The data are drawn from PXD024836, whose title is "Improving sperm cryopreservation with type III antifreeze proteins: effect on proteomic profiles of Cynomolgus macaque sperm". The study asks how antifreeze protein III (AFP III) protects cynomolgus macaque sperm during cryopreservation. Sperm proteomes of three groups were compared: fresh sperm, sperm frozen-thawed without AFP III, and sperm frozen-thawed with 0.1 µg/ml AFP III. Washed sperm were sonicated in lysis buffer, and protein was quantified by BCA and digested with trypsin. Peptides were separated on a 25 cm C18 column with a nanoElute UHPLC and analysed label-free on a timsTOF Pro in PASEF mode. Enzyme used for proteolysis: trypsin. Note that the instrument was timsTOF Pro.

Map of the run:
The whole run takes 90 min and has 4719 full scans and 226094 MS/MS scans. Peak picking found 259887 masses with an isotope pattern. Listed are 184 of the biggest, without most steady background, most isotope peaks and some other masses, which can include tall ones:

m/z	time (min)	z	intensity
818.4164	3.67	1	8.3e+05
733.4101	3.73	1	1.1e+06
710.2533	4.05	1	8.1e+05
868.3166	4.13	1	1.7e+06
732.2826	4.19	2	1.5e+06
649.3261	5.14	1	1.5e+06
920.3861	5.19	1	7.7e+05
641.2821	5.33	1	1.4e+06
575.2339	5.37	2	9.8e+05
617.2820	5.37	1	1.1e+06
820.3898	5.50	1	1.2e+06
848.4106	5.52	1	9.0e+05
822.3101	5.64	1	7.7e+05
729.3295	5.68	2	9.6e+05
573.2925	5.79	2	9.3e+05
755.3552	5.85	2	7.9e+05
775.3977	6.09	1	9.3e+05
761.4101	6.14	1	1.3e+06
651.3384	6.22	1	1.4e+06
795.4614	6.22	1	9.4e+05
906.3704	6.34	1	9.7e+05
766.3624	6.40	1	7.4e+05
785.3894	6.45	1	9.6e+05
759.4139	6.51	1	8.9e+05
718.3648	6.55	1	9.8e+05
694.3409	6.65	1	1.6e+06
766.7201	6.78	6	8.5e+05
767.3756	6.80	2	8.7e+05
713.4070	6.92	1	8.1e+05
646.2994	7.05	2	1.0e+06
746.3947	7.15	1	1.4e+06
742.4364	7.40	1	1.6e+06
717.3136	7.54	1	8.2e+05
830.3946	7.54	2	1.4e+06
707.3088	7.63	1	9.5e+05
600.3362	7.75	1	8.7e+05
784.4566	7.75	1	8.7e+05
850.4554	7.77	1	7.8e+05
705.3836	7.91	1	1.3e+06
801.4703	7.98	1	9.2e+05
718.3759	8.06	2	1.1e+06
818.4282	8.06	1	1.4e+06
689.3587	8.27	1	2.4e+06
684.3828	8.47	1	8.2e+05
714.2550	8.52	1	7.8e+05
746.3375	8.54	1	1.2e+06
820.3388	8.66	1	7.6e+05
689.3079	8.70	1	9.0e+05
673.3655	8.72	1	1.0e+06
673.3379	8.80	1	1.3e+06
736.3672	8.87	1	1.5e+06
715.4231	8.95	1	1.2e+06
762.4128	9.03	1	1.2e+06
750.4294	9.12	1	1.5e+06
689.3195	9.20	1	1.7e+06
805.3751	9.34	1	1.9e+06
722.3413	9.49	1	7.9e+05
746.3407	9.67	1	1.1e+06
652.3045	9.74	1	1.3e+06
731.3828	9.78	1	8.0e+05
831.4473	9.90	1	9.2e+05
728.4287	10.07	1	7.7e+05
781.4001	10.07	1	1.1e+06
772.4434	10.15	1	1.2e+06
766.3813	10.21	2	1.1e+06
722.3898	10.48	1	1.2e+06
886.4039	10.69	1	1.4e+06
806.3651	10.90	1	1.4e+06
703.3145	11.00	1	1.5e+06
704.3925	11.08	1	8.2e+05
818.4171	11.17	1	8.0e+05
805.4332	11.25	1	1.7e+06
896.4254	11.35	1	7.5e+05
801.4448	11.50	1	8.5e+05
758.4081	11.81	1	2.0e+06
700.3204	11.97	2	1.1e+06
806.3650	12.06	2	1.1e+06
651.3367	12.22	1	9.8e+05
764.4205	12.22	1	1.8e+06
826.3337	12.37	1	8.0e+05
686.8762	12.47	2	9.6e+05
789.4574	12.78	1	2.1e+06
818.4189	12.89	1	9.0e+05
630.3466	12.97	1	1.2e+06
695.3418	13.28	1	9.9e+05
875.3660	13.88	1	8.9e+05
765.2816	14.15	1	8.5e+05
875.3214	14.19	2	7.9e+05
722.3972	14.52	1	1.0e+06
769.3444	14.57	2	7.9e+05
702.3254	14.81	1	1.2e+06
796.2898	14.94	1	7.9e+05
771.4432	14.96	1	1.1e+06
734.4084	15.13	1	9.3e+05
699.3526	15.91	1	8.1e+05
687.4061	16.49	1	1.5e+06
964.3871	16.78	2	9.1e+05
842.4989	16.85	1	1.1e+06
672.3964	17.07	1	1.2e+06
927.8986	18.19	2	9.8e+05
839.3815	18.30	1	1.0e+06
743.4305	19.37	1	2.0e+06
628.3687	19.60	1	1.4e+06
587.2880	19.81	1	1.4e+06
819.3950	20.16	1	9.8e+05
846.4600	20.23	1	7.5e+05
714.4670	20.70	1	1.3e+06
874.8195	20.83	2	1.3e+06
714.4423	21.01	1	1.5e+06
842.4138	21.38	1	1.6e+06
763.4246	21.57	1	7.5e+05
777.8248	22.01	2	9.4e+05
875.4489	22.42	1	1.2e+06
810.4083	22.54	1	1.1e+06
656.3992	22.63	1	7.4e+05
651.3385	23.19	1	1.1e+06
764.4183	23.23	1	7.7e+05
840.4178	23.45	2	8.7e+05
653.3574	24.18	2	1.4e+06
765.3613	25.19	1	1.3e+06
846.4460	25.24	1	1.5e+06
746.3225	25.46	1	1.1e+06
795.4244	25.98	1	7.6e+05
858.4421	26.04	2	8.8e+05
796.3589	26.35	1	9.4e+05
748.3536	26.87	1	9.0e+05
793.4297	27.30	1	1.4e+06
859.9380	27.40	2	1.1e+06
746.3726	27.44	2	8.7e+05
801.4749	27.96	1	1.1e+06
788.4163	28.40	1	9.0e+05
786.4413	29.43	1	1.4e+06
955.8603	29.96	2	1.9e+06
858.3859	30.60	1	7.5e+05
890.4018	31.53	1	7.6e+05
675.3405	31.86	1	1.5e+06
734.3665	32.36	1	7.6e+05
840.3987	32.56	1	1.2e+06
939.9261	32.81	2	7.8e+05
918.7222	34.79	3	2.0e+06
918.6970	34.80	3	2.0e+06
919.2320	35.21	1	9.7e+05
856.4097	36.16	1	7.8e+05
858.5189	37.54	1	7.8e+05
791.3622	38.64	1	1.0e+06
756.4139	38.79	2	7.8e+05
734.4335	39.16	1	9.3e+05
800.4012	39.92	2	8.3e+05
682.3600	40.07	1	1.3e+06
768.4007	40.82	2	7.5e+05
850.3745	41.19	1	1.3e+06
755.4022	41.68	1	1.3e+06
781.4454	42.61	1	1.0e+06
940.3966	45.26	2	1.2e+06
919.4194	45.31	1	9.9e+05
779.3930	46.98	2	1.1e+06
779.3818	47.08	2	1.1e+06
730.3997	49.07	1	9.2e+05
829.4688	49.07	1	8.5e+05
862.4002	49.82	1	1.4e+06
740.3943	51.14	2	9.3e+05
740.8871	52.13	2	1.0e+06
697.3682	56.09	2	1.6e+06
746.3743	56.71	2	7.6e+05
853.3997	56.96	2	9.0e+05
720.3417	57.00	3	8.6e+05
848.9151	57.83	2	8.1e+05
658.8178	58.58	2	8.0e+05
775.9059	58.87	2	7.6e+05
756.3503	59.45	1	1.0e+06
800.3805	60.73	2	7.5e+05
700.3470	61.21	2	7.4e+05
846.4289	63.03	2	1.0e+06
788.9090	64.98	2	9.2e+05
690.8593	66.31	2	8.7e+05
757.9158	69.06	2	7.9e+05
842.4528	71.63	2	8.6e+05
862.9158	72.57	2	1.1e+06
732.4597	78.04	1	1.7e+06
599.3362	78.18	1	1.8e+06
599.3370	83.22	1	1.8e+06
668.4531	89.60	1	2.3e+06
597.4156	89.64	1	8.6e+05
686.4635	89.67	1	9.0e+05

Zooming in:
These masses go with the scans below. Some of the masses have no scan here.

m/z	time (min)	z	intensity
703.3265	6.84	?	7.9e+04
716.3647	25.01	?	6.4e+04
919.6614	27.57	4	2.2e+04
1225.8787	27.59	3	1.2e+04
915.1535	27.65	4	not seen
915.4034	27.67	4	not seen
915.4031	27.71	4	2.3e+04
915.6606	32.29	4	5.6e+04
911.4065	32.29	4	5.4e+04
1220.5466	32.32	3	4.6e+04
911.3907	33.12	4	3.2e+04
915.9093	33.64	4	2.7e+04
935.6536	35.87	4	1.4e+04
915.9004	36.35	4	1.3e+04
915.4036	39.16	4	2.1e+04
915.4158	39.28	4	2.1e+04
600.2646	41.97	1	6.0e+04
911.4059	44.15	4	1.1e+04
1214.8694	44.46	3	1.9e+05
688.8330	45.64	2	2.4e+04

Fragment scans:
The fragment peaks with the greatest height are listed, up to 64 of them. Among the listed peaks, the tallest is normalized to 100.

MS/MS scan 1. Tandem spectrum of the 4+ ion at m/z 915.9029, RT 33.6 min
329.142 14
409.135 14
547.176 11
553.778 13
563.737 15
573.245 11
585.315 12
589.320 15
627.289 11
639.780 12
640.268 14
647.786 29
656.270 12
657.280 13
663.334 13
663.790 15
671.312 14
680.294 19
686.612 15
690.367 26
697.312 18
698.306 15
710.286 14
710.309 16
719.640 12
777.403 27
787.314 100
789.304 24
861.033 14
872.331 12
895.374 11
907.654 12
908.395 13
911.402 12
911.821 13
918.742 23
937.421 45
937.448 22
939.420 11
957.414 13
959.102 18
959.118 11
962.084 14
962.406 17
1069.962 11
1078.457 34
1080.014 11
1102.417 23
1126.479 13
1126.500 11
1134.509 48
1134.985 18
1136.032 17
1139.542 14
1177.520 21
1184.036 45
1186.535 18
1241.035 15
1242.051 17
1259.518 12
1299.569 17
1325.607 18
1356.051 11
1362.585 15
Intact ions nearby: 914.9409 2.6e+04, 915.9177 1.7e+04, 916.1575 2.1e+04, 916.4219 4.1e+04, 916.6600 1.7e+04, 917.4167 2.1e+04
What it could be: {"C(cam)IHSSAMPQNYQDSLGHEVIVN(deam)NQC(cam)STNSLQK": "doubtful, 35%", "C(cam)IHSSAMPQNYQDSLGHEVIVNN(deam)QC(cam)STNSLQK": "doubtful, 30%", "C(cam)IHSSAMPQNYQDSLGHEVIVNNQ(deam)C(cam)STNSLQK": "doubtful, 15%"}
Annotation, taking the likeliest candidate: {"y5": 589.32, "y6": 690.37, "y7": 777.40, "y8": 937.45, "y11++": 647.79, "y12++": 697.31, "y21++": 1186.54, "b6": 656.27, "b7": 787.31, "b10": 1126.48, "b10++": 563.74, "b16++": 895.37, "b20++": 1134.51, "b21++": 1184.04, "b24++": 1362.59, "b25+++": 962.08, "parent-H2O++++": 911.40, "int(VN(deam)N)": 329.14}

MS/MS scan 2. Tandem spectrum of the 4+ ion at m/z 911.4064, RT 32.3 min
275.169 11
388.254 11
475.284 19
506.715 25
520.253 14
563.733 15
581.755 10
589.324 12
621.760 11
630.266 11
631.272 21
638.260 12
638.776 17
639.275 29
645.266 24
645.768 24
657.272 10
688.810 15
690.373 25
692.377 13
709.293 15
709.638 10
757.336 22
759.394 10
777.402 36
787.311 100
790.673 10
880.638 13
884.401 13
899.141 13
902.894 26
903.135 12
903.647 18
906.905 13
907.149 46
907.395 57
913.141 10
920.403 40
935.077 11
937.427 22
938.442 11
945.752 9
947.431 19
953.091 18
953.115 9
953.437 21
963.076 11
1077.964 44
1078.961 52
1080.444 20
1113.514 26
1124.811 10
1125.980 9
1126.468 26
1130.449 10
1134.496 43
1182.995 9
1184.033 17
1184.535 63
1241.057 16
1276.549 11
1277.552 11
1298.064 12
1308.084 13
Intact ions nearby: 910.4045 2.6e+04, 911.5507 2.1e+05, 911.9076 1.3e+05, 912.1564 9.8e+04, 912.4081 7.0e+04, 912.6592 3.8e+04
What it could be: {"C(cam)IHSSAMPQNYQDSLGHEVIVNNQ(-nh3)C(cam)STNSLQK": "tentative, 50%", "C(cam)IHSSAMPQNYQDSLGHEVIVNN(-nh3)QC(cam)STNSLQK": "doubtful, 35%"}
Annotation, taking the likeliest candidate: {"y2": 275.17, "y3": 388.25, "y4": 475.28, "y5": 589.32, "y6": 690.37, "y7": 777.40, "y8": 937.43, "y10++": 581.76, "y11": 1276.55, "y11++": 638.78, "y20++": 1113.51, "b7": 787.31, "b9++": 506.72, "b10": 1126.47, "b10++": 563.73, "b11++": 645.27, "b12++": 709.29, "b19++": 1077.96, "b20++": 1134.50, "b21++": 1184.03, "b22++": 1241.06, "b23++": 1298.06, "y7-H2O": 759.39, "y8-NH3": 920.40, "y11-NH3++": 630.27, "y17-NH3++": 947.43, "b6-H2O": 638.26, "b20-NH3++": 1125.98, "parent-H2O++++": 906.91, "parent-NH3++++": 907.15, "int(PQNYQ)": 631.27, "b11++ iso1": 645.77, "parent-NH3++++ iso1": 907.40, "y11 iso1": 1277.55}

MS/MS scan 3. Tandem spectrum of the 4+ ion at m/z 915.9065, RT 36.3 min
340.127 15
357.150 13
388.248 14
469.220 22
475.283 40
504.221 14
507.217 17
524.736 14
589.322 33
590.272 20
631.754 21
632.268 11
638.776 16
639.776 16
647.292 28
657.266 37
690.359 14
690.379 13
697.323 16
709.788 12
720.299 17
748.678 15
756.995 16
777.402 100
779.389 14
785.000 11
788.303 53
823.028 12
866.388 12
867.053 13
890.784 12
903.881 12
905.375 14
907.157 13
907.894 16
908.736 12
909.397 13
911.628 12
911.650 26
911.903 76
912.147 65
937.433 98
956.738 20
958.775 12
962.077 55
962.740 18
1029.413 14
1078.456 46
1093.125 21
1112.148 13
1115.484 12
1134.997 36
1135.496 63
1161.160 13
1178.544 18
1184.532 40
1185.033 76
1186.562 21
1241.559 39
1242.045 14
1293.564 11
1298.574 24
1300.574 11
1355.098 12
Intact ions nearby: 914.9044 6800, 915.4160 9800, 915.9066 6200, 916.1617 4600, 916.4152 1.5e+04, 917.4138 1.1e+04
What it could be: no reliable match

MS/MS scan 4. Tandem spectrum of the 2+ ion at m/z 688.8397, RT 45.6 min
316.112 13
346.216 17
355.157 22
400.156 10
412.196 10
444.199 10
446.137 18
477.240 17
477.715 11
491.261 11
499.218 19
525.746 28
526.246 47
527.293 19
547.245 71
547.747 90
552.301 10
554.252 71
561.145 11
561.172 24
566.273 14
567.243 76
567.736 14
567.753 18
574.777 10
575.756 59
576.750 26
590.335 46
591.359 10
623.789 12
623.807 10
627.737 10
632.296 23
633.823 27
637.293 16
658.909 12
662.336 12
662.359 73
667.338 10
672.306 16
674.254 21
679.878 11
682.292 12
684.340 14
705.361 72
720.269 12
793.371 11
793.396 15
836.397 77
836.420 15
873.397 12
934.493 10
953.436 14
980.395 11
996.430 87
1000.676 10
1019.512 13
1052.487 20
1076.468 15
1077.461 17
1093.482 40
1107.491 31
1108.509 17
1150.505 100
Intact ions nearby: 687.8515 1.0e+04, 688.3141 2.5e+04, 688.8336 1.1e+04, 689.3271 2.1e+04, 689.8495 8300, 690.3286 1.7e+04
What it could be: {"LLGPC(cam)MDIMK(carb)R": "fairly confident, 85%"}
Annotation: {"y2": 346.22, "y4": 590.34, "y5": 705.36, "y6": 836.40, "y7": 996.43, "y8": 1093.48, "y8++": 547.25, "y9": 1150.51, "y9++": 575.76, "y10++": 632.30, "y9-NH3++": 567.24, "y10-NH3++": 623.79, "y8++ iso1": 547.75}

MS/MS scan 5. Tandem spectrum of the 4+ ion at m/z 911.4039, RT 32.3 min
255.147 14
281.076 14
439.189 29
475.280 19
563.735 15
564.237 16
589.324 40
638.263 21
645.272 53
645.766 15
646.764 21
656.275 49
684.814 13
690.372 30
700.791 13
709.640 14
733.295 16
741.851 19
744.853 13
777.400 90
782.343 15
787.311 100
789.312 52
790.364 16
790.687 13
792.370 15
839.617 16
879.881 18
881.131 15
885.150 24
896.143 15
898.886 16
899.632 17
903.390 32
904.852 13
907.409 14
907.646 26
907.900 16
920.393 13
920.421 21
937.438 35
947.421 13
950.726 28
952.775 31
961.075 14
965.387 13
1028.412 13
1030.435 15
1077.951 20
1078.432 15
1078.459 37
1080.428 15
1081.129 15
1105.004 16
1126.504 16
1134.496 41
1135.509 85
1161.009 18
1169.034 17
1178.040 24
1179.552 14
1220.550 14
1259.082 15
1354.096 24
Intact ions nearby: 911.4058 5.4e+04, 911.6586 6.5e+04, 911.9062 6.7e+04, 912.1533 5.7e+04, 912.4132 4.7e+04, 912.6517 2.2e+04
What it could be: {"C(cam)IHSSAMPQNYQDSLGHEVIVN(-nh3)NQC(cam)STNSLQK": "doubtful, 15%", "C(cam)IHSSAMPQNYQDSLGHEVIVNN(-nh3)QC(cam)STNSLQK": "doubtful, 15%", "C(cam)IHSSAMPQNYQDSLGHEVIVNNQ(-nh3)C(cam)STNSLQK": "doubtful, 10%"}
Annotation, taking the likeliest candidate: {"y4": 475.28, "y5": 589.32, "y6": 690.37, "y7": 777.40, "y8": 937.44, "y10": 1179.55, "y13++": 744.85, "y22++": 1259.08, "y24+++": 920.42, "y25+++": 952.78, "b6": 656.28, "b7": 787.31, "b10++": 563.74, "b11++": 645.27, "b18++": 1028.41, "b19++": 1077.95, "b20++": 1134.50, "y8-NH3": 920.39, "y17-NH3++": 947.42, "y20-NH3++": 1105.00, "y21-NH3++": 1169.03, "b6-H2O": 638.26, "b12-NH3++": 700.79, "int(VN(-nh3)NQ)": 439.19, "b10++ iso1": 564.24, "b19++ iso1": 1078.46}

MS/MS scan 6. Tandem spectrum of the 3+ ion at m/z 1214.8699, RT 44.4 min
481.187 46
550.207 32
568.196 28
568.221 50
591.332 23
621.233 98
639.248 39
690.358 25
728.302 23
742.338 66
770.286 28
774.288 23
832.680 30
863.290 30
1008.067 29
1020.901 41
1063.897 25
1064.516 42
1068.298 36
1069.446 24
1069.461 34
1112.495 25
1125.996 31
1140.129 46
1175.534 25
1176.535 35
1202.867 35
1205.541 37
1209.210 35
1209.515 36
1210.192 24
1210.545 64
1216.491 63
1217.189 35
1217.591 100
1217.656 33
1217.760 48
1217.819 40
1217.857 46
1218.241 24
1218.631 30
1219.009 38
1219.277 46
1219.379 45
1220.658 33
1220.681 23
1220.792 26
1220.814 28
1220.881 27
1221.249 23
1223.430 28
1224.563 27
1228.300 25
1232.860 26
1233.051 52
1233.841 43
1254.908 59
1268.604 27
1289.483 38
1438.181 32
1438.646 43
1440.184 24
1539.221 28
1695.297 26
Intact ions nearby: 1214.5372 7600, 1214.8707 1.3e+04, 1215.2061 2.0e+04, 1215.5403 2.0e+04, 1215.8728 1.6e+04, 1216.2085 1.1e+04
What it could be: {"C(pyrocam)IHSSAMPQNYQDSLGHEVIVNNQC(cam)STNSLQK": "doubtful, 35%"}
Annotation: {"y19++": 1064.52, "b4": 481.19, "b5": 568.22, "b6": 639.25, "b7": 770.29, "b19++": 1069.46, "b20++": 1126.00, "b21++": 1175.53, "b5-H2O": 550.21, "b6-H2O": 621.23, "parent-NH3+++": 1209.21}

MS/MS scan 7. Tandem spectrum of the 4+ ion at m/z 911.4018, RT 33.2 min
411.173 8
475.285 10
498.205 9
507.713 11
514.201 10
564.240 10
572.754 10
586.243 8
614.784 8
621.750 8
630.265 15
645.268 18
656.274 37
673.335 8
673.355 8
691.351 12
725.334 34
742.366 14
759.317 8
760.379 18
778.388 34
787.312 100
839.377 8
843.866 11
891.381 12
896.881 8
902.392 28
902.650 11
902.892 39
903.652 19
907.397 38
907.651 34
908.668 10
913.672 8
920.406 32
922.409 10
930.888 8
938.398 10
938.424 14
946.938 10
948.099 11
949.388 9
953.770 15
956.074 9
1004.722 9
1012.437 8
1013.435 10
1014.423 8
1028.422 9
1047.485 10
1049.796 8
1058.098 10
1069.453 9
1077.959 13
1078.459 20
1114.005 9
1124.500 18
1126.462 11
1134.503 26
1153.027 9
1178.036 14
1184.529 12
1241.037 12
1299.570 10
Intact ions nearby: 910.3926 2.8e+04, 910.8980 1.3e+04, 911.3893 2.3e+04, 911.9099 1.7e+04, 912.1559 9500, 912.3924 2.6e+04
What it could be: {"C(cam)IHSSAMPQNYQDSLGHEVIVNNQC(cam)STN(-nh3)SLQK": "doubtful, 35%"}
Annotation: {"y4": 475.29, "y6": 673.36, "y7": 760.38, "y8": 920.41, "b3": 411.17, "b4": 498.21, "b6": 656.27, "b7": 787.31, "b9": 1012.44, "b10": 1126.46, "b11++": 645.27, "b18++": 1028.42, "b19++": 1077.96, "b20++": 1134.50, "b22++": 1241.04, "y7-H2O": 742.37, "y8-H2O": 902.39, "y10-H2O++": 572.75, "y11-NH3++": 630.27, "y17-H2O++": 946.94, "y19-NH3++": 1047.49, "b19-NH3++": 1069.45, "a7": 759.32, "b9 iso1": 1013.44, "b19++ iso1": 1078.46}

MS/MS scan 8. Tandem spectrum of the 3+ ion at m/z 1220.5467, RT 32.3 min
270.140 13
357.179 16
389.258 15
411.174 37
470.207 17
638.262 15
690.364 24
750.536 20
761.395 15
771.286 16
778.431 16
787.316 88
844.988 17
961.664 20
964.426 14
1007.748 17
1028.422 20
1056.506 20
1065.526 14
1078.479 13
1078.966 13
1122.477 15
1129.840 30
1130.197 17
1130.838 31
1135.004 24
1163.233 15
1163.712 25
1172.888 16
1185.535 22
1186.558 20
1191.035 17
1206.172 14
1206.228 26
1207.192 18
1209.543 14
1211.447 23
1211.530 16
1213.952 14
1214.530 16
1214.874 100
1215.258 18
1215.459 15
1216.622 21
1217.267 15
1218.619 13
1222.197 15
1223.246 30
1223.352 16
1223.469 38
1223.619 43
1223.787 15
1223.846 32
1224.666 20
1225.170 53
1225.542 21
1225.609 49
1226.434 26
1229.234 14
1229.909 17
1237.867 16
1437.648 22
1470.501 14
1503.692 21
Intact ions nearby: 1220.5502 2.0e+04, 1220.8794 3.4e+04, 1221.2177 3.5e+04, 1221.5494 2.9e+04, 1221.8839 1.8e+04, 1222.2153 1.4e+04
What it could be: {"C(cam)IHSSAMPQNYQDSLGHEVIVNNQC(cam)STNSLQK": "tentative, 60%"}
Annotation: {"b3": 411.17, "b7": 787.32, "b18++": 1028.42, "b6-H2O": 638.26, "parent-NH3+++": 1214.87}

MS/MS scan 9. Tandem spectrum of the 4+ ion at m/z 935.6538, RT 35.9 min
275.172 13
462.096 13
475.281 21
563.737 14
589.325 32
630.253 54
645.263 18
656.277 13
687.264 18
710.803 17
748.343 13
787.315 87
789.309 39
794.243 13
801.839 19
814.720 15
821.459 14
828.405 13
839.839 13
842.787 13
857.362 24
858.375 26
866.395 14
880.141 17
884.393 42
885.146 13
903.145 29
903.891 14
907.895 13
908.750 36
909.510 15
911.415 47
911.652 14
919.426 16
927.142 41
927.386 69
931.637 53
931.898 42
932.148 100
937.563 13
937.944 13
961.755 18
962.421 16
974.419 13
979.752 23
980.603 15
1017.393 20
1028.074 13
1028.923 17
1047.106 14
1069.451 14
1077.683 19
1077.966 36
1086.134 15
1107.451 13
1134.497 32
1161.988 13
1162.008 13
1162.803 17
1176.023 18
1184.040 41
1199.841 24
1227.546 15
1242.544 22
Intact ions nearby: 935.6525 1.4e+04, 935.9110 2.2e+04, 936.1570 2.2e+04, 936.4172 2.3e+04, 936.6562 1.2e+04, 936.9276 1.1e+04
What it could be: {"C(cam)IHSSAMPQNYQDSLGHEVIVNNQC(cam)S(ph)TNSLQK": "leaning, 65%", "C(cam)IHSSAMPQNYQDSLGHEVIVNNQC(cam)ST(ph)NSLQK": "doubtful, 20%"}
Annotation, taking the likeliest candidate: {"y2": 275.17, "y4": 475.28, "y5": 589.33, "y7": 857.36, "y8": 1017.39, "y10++": 630.25, "y11++": 687.26, "y20++": 1162.01, "b6": 656.28, "b7": 787.32, "b10++": 563.74, "b11++": 645.26, "b19++": 1077.97, "b20++": 1134.50, "b21++": 1184.04, "b25+++": 961.76, "y8-H3PO4": 919.43, "b19-NH3++": 1069.45}

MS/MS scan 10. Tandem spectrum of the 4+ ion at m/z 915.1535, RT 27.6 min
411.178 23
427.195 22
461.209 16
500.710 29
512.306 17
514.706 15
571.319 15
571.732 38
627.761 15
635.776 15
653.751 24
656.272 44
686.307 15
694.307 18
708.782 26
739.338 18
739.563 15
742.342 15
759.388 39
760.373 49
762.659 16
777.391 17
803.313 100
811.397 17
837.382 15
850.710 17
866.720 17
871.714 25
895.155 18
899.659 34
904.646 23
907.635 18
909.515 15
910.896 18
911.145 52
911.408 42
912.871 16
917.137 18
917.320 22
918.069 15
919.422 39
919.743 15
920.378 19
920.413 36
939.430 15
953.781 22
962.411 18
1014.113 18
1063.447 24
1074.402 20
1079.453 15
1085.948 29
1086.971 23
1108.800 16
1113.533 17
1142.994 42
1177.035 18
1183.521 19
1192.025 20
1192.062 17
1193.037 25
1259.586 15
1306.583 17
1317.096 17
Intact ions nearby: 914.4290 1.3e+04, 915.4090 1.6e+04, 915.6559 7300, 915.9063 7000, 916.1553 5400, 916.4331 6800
What it could be: {"C(cam)IHSSAM(ox)PQNYQDSLGHEVIVNNQC(cam)STNS(-h2o)LQK": "doubtful, 20%", "C(cam)IHSSAM(ox)PQNYQDSLGHEVIVNNQC(cam)ST(-h2o)NSLQK": "doubtful, 10%", "C(cam)IHSSAM(ox)PQNYQDSLGHEVIVNNQC(cam)S(-h2o)TNSLQK": "doubtful, 5%"}
Annotation, taking the likeliest candidate: {"y5": 571.32, "y7": 759.39, "y8": 919.42, "y20+++": 742.34, "y21++": 1177.04, "b3": 411.18, "b6": 656.27, "b7": 803.31, "b9++": 514.71, "b10++": 571.73, "b19++": 1085.95, "b21++": 1192.06, "y23-H2O++": 1306.58, "b12-NH3++": 708.78, "b21-NH3++": 1183.52, "parent-NH3++++": 910.90, "parent-NH3++++ iso1": 911.15}

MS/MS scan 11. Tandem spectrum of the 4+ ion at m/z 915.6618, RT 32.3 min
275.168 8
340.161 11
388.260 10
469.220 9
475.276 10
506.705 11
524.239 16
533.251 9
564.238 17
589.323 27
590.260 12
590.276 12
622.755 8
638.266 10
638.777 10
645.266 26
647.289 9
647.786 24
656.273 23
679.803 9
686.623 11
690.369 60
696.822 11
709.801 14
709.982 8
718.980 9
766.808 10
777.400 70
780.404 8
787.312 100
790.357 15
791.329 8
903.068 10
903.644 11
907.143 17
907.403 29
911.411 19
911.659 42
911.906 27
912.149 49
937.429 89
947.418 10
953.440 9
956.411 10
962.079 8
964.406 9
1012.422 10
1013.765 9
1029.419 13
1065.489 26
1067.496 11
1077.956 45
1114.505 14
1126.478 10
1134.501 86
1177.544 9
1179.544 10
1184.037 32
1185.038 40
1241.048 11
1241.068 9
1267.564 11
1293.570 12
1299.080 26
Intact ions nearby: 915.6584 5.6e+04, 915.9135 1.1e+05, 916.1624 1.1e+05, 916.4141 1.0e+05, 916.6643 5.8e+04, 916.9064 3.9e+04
What it could be: {"C(cam)IHSSAMPQNYQDSLGHEVIVNNQC(cam)STNSLQK": "confident, 99%"}
Annotation: {"y2": 275.17, "y4": 475.28, "y5": 589.32, "y6": 690.37, "y7": 777.40, "y8": 937.43, "y8++": 469.22, "y9": 1065.49, "y9++": 533.25, "y11": 1293.57, "y11++": 647.29, "y12++": 696.82, "b6": 656.27, "b7": 787.31, "b9": 1012.42, "b11++": 645.27, "b13++": 766.81, "b19++": 1077.96, "b19+++": 718.98, "b20++": 1134.50, "b21++": 1184.04, "b22++": 1241.07, "y9-H2O++": 524.24, "y11-NH3++": 638.78, "y21-NH3++": 1177.54, "b6-H2O": 638.27, "parent-NH3++++": 911.41, "parent-NH3++++ iso1": 911.66, "parent-NH3++++ iso2": 911.91, "parent-NH3++++ iso3": 912.15}

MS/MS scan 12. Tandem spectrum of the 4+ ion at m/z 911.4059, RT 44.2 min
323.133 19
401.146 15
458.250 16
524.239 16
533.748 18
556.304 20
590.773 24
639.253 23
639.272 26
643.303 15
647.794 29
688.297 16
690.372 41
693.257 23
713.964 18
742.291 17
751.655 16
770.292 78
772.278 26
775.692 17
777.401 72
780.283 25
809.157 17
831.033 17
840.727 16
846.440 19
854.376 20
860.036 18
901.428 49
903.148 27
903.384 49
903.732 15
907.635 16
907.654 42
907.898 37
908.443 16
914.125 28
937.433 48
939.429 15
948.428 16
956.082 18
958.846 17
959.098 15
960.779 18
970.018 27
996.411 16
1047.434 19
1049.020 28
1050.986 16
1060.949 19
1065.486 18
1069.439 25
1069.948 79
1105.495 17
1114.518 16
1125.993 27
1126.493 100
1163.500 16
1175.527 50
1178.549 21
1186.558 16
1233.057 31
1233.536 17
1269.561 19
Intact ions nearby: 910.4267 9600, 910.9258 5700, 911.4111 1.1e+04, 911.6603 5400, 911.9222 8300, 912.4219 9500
What it could be: not identified

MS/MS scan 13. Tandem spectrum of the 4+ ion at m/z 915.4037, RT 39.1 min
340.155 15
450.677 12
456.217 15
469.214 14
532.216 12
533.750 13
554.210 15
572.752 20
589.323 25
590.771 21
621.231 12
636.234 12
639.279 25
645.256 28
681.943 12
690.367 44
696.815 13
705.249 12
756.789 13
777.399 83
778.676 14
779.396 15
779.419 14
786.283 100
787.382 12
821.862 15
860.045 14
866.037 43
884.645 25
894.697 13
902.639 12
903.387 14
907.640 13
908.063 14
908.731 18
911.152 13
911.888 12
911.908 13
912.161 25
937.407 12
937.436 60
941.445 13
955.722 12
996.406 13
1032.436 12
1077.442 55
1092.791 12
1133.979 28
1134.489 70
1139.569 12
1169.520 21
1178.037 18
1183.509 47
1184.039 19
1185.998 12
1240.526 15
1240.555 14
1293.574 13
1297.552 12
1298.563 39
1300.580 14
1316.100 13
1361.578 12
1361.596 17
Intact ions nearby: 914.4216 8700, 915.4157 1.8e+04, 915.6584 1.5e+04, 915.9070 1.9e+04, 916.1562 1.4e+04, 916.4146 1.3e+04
What it could be: {"C(pyrocam)IHSSAM(ox)PQNYQDSLGHEVIVNNQC(cam)STNSLQK": "doubtful, 35%"}
Annotation: {"y5": 589.32, "y6": 690.37, "y7": 777.40, "y8": 937.44, "y8++": 469.21, "y11": 1293.57, "y12++": 696.82, "b7": 786.28, "b19++": 1077.44, "b20++": 1133.98, "b21++": 1183.51, "b22++": 1240.56, "b23++": 1297.55, "b24++": 1361.60, "b24+++": 908.06, "y23-NH3++": 1316.10, "b6-H2O": 621.23, "b10-H2O++": 554.21, "b11-NH3++": 636.23, "parent-NH3++++": 911.15, "int(PQN)": 340.16, "int(VNNQ)": 456.22, "b20++ iso1": 1134.49}

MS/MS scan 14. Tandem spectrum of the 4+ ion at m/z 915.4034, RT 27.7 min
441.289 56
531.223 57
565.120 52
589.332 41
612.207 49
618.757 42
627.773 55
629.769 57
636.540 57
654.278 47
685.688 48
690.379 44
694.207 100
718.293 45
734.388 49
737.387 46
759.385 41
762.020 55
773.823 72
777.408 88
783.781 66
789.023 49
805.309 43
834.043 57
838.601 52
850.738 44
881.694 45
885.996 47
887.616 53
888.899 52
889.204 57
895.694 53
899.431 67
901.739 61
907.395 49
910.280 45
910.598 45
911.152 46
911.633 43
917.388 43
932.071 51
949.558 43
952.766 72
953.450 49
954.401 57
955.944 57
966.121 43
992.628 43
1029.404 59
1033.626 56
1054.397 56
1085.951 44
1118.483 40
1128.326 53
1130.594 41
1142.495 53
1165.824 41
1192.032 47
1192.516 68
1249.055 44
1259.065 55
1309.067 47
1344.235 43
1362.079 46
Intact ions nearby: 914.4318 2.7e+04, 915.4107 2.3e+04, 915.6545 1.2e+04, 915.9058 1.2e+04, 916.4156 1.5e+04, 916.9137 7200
What it could be: {"C(cam)IHSSAM(ox)PQNYQDSLGHEVIVNN(-nh3)QC(cam)STNSLQK": "doubtful, 15%", "C(cam)IHSSAM(ox)PQNYQDSLGHEVIVNNQ(-nh3)C(cam)STNSLQK": "doubtful, 10%", "C(cam)IHSSAM(ox)PQNYQDSLGHEVIVN(-nh3)NQC(cam)STNSLQK": "doubtful, 5%"}
Annotation, taking the likeliest candidate: {"y5": 589.33, "y6": 690.38, "y7": 777.41, "y17++": 955.94, "y22++": 1259.07, "y25+++": 952.77, "b19++": 1085.95, "b20++": 1142.50, "b20+++": 762.02, "b21++": 1192.03, "b22++": 1249.06, "y7-H2O": 759.39, "y11-H2O++": 629.77, "parent-NH3++++": 911.15}

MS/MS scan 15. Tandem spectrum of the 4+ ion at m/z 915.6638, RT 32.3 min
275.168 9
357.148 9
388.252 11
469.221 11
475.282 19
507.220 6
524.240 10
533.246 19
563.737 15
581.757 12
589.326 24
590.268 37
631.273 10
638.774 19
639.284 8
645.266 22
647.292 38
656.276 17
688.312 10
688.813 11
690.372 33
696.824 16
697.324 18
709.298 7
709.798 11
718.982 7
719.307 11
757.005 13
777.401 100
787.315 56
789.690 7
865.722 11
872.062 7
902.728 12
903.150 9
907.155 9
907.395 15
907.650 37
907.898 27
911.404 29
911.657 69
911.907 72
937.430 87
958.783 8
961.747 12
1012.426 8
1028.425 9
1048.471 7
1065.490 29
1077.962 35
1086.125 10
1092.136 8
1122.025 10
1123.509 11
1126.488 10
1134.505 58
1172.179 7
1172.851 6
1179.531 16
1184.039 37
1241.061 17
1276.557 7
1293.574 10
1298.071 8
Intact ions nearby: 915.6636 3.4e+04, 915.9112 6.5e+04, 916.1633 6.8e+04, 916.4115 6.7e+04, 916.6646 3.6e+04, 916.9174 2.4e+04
Same precursor as scan 11 and at about the same time. Recurring here: scan 11's y7, y8, y8++, y9, y9++, y11, y11++ and y12++.
What it could be: {"C(cam)IHSSAMPQNYQDSLGHEVIVNNQC(cam)STNSLQK": "confident, 99%"}
Annotation: {"y2": 275.17, "y3": 388.25, "y4": 475.28, "y5": 589.33, "y6": 690.37, "y7": 777.40, "y8": 937.43, "y8++": 469.22, "y9": 1065.49, "y9++": 533.25, "y10": 1179.53, "y10++": 590.27, "y11": 1293.57, "y11++": 647.29, "y12++": 696.82, "y20++": 1122.03, "b6": 656.28, "b7": 787.32, "b9": 1012.43, "b10++": 563.74, "b11++": 645.27, "b12++": 709.30, "b18++": 1028.43, "b19++": 1077.96, "b19+++": 718.98, "b20++": 1134.51, "b21++": 1184.04, "b21+++": 789.69, "b22++": 1241.06, "b23++": 1298.07, "b23+++": 865.72, "b25+++": 961.75, "y9-NH3": 1048.47, "y9-H2O++": 524.24, "y10-NH3++": 581.76, "y11-NH3": 1276.56, "y11-NH3++": 638.77, "y12-NH3++": 688.31, "parent-NH3++++": 911.40, "int(NNQ)": 357.15, "y12-NH3++ iso1": 688.81, "y12++ iso1": 697.32, "b12++ iso1": 709.80, "parent-NH3++++ iso1": 911.66, "parent-NH3++++ iso2": 911.91}

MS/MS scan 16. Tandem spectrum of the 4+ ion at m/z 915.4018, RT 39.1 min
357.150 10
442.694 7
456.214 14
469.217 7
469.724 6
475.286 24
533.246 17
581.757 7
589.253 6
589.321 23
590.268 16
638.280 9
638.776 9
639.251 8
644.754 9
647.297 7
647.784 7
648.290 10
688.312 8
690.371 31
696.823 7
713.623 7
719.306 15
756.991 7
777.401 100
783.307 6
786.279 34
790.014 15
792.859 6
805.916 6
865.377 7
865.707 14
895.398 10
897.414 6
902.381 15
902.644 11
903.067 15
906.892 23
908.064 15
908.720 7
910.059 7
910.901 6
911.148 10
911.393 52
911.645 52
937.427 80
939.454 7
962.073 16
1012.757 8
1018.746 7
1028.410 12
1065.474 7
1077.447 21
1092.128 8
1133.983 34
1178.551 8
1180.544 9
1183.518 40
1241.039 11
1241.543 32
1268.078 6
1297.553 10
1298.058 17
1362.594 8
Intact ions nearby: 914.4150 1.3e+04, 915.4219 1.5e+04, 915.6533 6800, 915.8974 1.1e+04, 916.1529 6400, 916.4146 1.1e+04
What it could be: {"C(pyrocam)IHSSAM(ox)PQNYQDSLGHEVIVNNQC(cam)STNSLQK": "doubtful, 35%"}
Annotation: {"y4": 475.29, "y5": 589.32, "y6": 690.37, "y7": 777.40, "y8": 937.43, "y8++": 469.22, "y9": 1065.47, "y9++": 533.25, "y10++": 590.27, "y11++": 647.30, "y12++": 696.82, "b6": 639.25, "b7": 786.28, "b11++": 644.75, "b19++": 1077.45, "b20++": 1133.98, "b21++": 1183.52, "b23++": 1297.55, "b23+++": 865.38, "b24+++": 908.06, "y10-NH3++": 581.76, "y11-H2O++": 638.28, "y11-NH3++": 638.78, "y12-NH3++": 688.31, "parent-H2O++++": 910.90, "parent-NH3++++": 911.15, "int(NNQ)": 357.15, "int(VNNQ)": 456.21, "b23+++ iso1": 865.71, "b23++ iso1": 1298.06}

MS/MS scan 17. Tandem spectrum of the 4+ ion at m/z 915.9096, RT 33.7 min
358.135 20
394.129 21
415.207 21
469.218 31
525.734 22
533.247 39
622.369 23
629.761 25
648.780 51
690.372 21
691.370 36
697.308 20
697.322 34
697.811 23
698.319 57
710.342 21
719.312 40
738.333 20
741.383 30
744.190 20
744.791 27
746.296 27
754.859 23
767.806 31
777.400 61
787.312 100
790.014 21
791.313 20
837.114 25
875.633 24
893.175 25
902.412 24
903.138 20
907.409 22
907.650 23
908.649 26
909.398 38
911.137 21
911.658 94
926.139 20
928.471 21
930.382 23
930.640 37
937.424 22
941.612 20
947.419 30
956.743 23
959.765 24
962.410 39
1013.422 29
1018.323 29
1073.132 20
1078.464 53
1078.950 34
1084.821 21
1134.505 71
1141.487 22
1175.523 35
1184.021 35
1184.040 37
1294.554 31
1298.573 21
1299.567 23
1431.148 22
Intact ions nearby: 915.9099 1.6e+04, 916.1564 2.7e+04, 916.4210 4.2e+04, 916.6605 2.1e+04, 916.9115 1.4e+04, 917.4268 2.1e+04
Against scan 15, the neutral mass is about 0.98 Da heavier. The peaks in common include scan 15's b7, b20++, b21++, y6, y7, y8, y8++ and y9++. Shifted by that mass, divided by the ion's charge: that scan's b23++ to 1298.57, y11 to 1294.55, y12++ to 697.32.
What it could be: {"C(cam)IHSSAMPQNYQDSLGHEVIVNN(deam)QC(cam)STNSLQK": "tentative, 60%", "C(cam)IHSSAMPQNYQDSLGHEVIVN(deam)NQC(cam)STNSLQK": "doubtful, 25%"}
Annotation, taking the likeliest candidate: {"y6": 690.37, "y7": 777.40, "y8": 937.42, "y8++": 469.22, "y9++": 533.25, "y11": 1294.55, "y12++": 697.32, "y19+++": 710.34, "b7": 787.31, "b20++": 1134.51, "b21++": 1184.04, "b23++": 1298.57, "b21-NH3++": 1175.52, "parent-NH3++++": 911.66}

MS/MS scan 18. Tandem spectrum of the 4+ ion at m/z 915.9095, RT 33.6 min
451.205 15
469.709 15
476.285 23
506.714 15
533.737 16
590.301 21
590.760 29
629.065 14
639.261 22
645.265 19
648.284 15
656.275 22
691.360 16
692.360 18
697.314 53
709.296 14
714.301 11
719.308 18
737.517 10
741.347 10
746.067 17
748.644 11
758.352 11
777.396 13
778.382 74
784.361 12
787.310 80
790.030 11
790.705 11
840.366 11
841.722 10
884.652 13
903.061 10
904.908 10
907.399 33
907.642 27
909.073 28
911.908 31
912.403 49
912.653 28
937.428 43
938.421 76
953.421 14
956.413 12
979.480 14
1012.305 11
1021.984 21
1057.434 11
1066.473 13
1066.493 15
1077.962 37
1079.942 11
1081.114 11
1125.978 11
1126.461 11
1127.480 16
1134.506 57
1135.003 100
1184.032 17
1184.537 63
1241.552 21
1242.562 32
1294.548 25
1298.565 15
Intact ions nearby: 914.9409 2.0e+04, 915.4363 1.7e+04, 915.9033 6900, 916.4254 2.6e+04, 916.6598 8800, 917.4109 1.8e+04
Compared with scan 15, the neutral mass is about 0.98 Da heavier. The peaks in common include scan 15's b6, b7, b11++, b12++, b19++, b20++ and b21++. Moved by the same mass, divided by the ion's charge: scan 15's y5 to 590.30, y6 to 691.36, y7 to 778.38, y8 to 938.42, y8++ to 469.71.
What it could be: {"C(cam)IHSSAMPQNYQDSLGHEVIVNNQC(cam)STN(deam)SLQK": "tentative, 55%", "C(cam)IHSSAMPQNYQDSLGHEVIVNNQC(cam)STNSLQ(deam)K": "doubtful, 25%"}
Annotation, taking the likeliest candidate: {"y5": 590.30, "y6": 691.36, "y7": 778.38, "y8": 938.42, "y8++": 469.71, "y9": 1066.47, "y9++": 533.74, "y10++": 590.76, "y11": 1294.55, "y12++": 697.31, "b6": 656.28, "b7": 787.31, "b9++": 506.71, "b10": 1126.46, "b11++": 645.27, "b12++": 709.30, "b19++": 1077.96, "b20++": 1134.51, "b21++": 1184.03, "y11-NH3++": 639.26, "b20-NH3++": 1125.98, "b20++ iso1": 1135.00}

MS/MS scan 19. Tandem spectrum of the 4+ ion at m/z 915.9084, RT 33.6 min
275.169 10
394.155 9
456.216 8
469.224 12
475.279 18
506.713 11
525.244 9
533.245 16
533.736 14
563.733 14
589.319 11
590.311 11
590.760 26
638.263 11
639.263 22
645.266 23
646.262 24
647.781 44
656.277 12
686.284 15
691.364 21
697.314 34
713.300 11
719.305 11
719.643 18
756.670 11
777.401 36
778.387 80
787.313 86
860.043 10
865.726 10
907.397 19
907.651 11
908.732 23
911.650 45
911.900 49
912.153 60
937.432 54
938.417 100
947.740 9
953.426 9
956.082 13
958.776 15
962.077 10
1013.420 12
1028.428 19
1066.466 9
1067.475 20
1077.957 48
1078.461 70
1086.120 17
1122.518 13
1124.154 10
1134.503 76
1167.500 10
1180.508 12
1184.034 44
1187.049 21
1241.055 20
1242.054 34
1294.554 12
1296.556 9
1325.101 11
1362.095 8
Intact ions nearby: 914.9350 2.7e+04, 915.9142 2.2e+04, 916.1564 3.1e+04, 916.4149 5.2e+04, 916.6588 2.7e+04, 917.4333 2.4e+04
Compared with scan 15, this peptide measures about 0.98 Da heavier. The peaks in common include that scan's b18++, b19++, b20++, b21++, b22++, b23+++, y2 and y4. Moved by the same mass: that scan's y5 to 590.31, y6 to 691.36, y7 to 778.39, y8 to 938.42, y9 to 1066.47.
What it could be: {"C(cam)IHSSAMPQNYQDSLGHEVIVNNQC(cam)STN(deam)SLQK": "fairly confident, 90%"}
Annotation: {"y2": 275.17, "y4": 475.28, "y5": 590.31, "y6": 691.36, "y7": 778.39, "y8": 938.42, "y9": 1066.47, "y9++": 533.74, "y10": 1180.51, "y10++": 590.76, "y11": 1294.55, "y11++": 647.78, "y12++": 697.31, "y20++": 1122.52, "y23++": 1325.10, "y25+++": 958.78, "b6": 656.28, "b7": 787.31, "b7++": 394.16, "b9++": 506.71, "b10++": 563.73, "b11++": 645.27, "b18++": 1028.43, "b19++": 1077.96, "b20++": 1134.50, "b20+++": 756.67, "b21++": 1184.03, "b22++": 1241.06, "b23+++": 865.73, "b24++": 1362.10, "y11-NH3++": 639.26, "b6-H2O": 638.26, "parent-NH3++++": 911.65, "int(VNNQ)": 456.22, "parent-NH3++++ iso1": 911.90, "parent-NH3++++ iso2": 912.15, "b19++ iso1": 1078.46}

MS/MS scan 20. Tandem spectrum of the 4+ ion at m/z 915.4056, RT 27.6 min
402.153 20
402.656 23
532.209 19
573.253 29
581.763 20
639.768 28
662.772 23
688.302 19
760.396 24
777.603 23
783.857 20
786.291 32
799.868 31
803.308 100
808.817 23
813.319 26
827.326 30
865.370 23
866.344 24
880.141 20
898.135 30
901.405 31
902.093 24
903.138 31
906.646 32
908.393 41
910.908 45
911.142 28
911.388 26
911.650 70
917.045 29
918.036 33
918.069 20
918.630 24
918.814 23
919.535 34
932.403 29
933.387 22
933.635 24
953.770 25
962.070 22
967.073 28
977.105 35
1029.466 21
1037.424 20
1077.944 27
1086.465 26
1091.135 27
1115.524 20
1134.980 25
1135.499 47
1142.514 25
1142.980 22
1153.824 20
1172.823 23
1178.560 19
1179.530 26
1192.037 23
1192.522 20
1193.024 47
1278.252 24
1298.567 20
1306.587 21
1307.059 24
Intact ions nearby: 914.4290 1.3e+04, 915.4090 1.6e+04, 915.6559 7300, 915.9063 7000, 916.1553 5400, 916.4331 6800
What it could be: no reliable match

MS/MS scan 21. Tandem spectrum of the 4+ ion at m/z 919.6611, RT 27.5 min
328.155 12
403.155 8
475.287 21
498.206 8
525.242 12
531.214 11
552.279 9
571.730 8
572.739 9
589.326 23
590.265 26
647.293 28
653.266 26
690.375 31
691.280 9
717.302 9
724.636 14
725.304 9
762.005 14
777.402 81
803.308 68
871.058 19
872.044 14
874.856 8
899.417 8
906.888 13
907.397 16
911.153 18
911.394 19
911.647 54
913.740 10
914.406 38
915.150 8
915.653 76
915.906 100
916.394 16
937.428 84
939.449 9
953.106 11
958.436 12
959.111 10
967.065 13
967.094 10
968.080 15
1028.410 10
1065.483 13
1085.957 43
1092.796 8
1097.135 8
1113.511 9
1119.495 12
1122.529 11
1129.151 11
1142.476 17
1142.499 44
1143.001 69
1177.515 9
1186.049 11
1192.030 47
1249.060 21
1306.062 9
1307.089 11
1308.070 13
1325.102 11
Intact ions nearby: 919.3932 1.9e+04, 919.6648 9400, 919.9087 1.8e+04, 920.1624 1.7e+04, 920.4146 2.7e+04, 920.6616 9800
Compared with scan 15, the neutral mass is about 15.99 Da heavier. Shared peaks include that scan's y4, y5, y6, y7, y8, y9, y10++ and y11++. Moved by the same mass, divided by the ion's charge: that scan's b7 to 803.31, b9 to 1028.41, b10++ to 571.73, b11++ to 653.27, b12++ to 717.30.
What it could be: {"C(cam)IHSSAM(ox)PQNYQDSLGHEVIVNNQC(cam)STNSLQK": "confident, 99%"}
Annotation: {"y4": 475.29, "y5": 589.33, "y6": 690.38, "y7": 777.40, "y8": 937.43, "y9": 1065.48, "y10++": 590.27, "y11++": 647.29, "y21++": 1186.05, "y25+++": 958.44, "b4": 498.21, "b7": 803.31, "b9": 1028.41, "b10": 1142.48, "b10++": 571.73, "b11++": 653.27, "b12++": 717.30, "b15++": 874.86, "b18+++": 691.28, "b19++": 1085.96, "b20++": 1142.50, "b20+++": 762.01, "b21++": 1192.03, "b22++": 1249.06, "b23++": 1306.06, "b23+++": 871.06, "b24+++": 913.74, "b25+++": 967.09, "y20-NH3++": 1113.51, "parent-H2O++++": 915.15, "b20++ iso1": 1143.00}

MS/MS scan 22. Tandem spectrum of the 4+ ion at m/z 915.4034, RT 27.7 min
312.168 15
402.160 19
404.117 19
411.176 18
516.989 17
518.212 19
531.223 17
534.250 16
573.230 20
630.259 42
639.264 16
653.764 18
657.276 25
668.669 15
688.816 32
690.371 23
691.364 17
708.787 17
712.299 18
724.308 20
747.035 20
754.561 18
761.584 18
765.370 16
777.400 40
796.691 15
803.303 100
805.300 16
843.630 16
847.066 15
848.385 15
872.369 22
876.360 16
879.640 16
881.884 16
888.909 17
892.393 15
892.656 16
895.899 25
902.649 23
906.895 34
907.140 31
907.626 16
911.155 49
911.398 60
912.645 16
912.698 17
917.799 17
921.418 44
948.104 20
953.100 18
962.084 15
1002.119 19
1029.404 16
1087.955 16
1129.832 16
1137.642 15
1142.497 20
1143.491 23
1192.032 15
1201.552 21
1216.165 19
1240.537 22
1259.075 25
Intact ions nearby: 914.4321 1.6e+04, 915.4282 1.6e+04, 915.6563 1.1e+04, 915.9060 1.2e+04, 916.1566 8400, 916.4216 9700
What it could be: {"C(cam)IHSSAM(ox)PQNYQDSLGHEVIVN(-nh3)NQC(cam)STNSLQK": "doubtful, 25%", "C(cam)IHSSAM(ox)PQNYQDSLGHEVIVNN(-nh3)QC(cam)STNSLQK": "doubtful, 5%"}
Annotation, taking the likeliest candidate: {"y6": 690.37, "y7": 777.40, "y22++": 1259.08, "b3": 411.18, "b7": 803.30, "b7++": 402.16, "b19+++": 724.31, "b20++": 1142.50, "b21++": 1192.03, "b22++": 1240.54, "y11-NH3++": 630.26, "b12-NH3++": 708.79, "parent-NH3++++": 911.16, "parent-NH3++++ iso1": 911.40}

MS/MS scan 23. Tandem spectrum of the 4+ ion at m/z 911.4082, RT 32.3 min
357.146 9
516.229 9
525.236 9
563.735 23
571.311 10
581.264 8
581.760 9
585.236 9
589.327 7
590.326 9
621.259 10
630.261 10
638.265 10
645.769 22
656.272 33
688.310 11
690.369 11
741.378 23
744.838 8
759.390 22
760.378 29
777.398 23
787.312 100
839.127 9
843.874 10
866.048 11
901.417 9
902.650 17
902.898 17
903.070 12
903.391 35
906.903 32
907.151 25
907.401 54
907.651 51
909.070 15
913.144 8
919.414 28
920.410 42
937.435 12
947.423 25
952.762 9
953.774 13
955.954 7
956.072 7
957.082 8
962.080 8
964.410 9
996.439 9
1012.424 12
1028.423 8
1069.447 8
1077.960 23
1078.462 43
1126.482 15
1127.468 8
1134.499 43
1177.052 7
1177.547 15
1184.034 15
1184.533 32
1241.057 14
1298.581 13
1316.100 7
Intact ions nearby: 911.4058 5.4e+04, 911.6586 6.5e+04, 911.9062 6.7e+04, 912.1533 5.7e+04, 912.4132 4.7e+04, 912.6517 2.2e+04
What it could be: no confident match

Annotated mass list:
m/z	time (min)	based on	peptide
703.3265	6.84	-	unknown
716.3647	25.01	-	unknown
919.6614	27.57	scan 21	C(cam)IHSSAM(ox)PQNYQDSLGHEVIVNNQC(cam)STNSLQK
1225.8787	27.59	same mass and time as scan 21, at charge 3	C(cam)IHSSAM(ox)PQNYQDSLGHEVIVNNQC(cam)STNSLQK
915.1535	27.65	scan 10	C(cam)IHSSAM(ox)PQNYQDSLGHEVIVNNQC(cam)STNS(-h2o)LQK (only a guess)
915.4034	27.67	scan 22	C(cam)IHSSAM(ox)PQNYQDSLGHEVIVN(-nh3)NQC(cam)STNSLQK (only a guess)
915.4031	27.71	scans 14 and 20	C(cam)IHSSAM(ox)PQNYQDSLGHEVIVNN(-nh3)QC(cam)STNSLQK (only a guess)
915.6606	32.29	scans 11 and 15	C(cam)IHSSAMPQNYQDSLGHEVIVNNQC(cam)STNSLQK
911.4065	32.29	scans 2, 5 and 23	C(cam)IHSSAMPQNYQDSLGHEVIVNNQ(-nh3)C(cam)STNSLQK (site uncertain)
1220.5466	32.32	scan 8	C(cam)IHSSAMPQNYQDSLGHEVIVNNQC(cam)STNSLQK (uncertain)
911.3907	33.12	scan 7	C(cam)IHSSAMPQNYQDSLGHEVIVNNQC(cam)STN(-nh3)SLQK (only a guess)
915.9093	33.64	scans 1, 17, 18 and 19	C(cam)IHSSAMPQNYQDSLGHEVIVNNQC(cam)STN(deam)SLQK
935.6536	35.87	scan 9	C(cam)IHSSAMPQNYQDSLGHEVIVNNQC(cam)S(ph)TNSLQK (site uncertain)
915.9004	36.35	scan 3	unknown
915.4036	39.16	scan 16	C(pyrocam)IHSSAM(ox)PQNYQDSLGHEVIVNNQC(cam)STNSLQK (only a guess)
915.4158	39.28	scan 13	C(pyrocam)IHSSAM(ox)PQNYQDSLGHEVIVNNQC(cam)STNSLQK (only a guess)
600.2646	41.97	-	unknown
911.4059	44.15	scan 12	unknown
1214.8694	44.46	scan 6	C(pyrocam)IHSSAMPQNYQDSLGHEVIVNNQC(cam)STNSLQK (only a guess)
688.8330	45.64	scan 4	LLGPC(cam)MDIMK(carb)R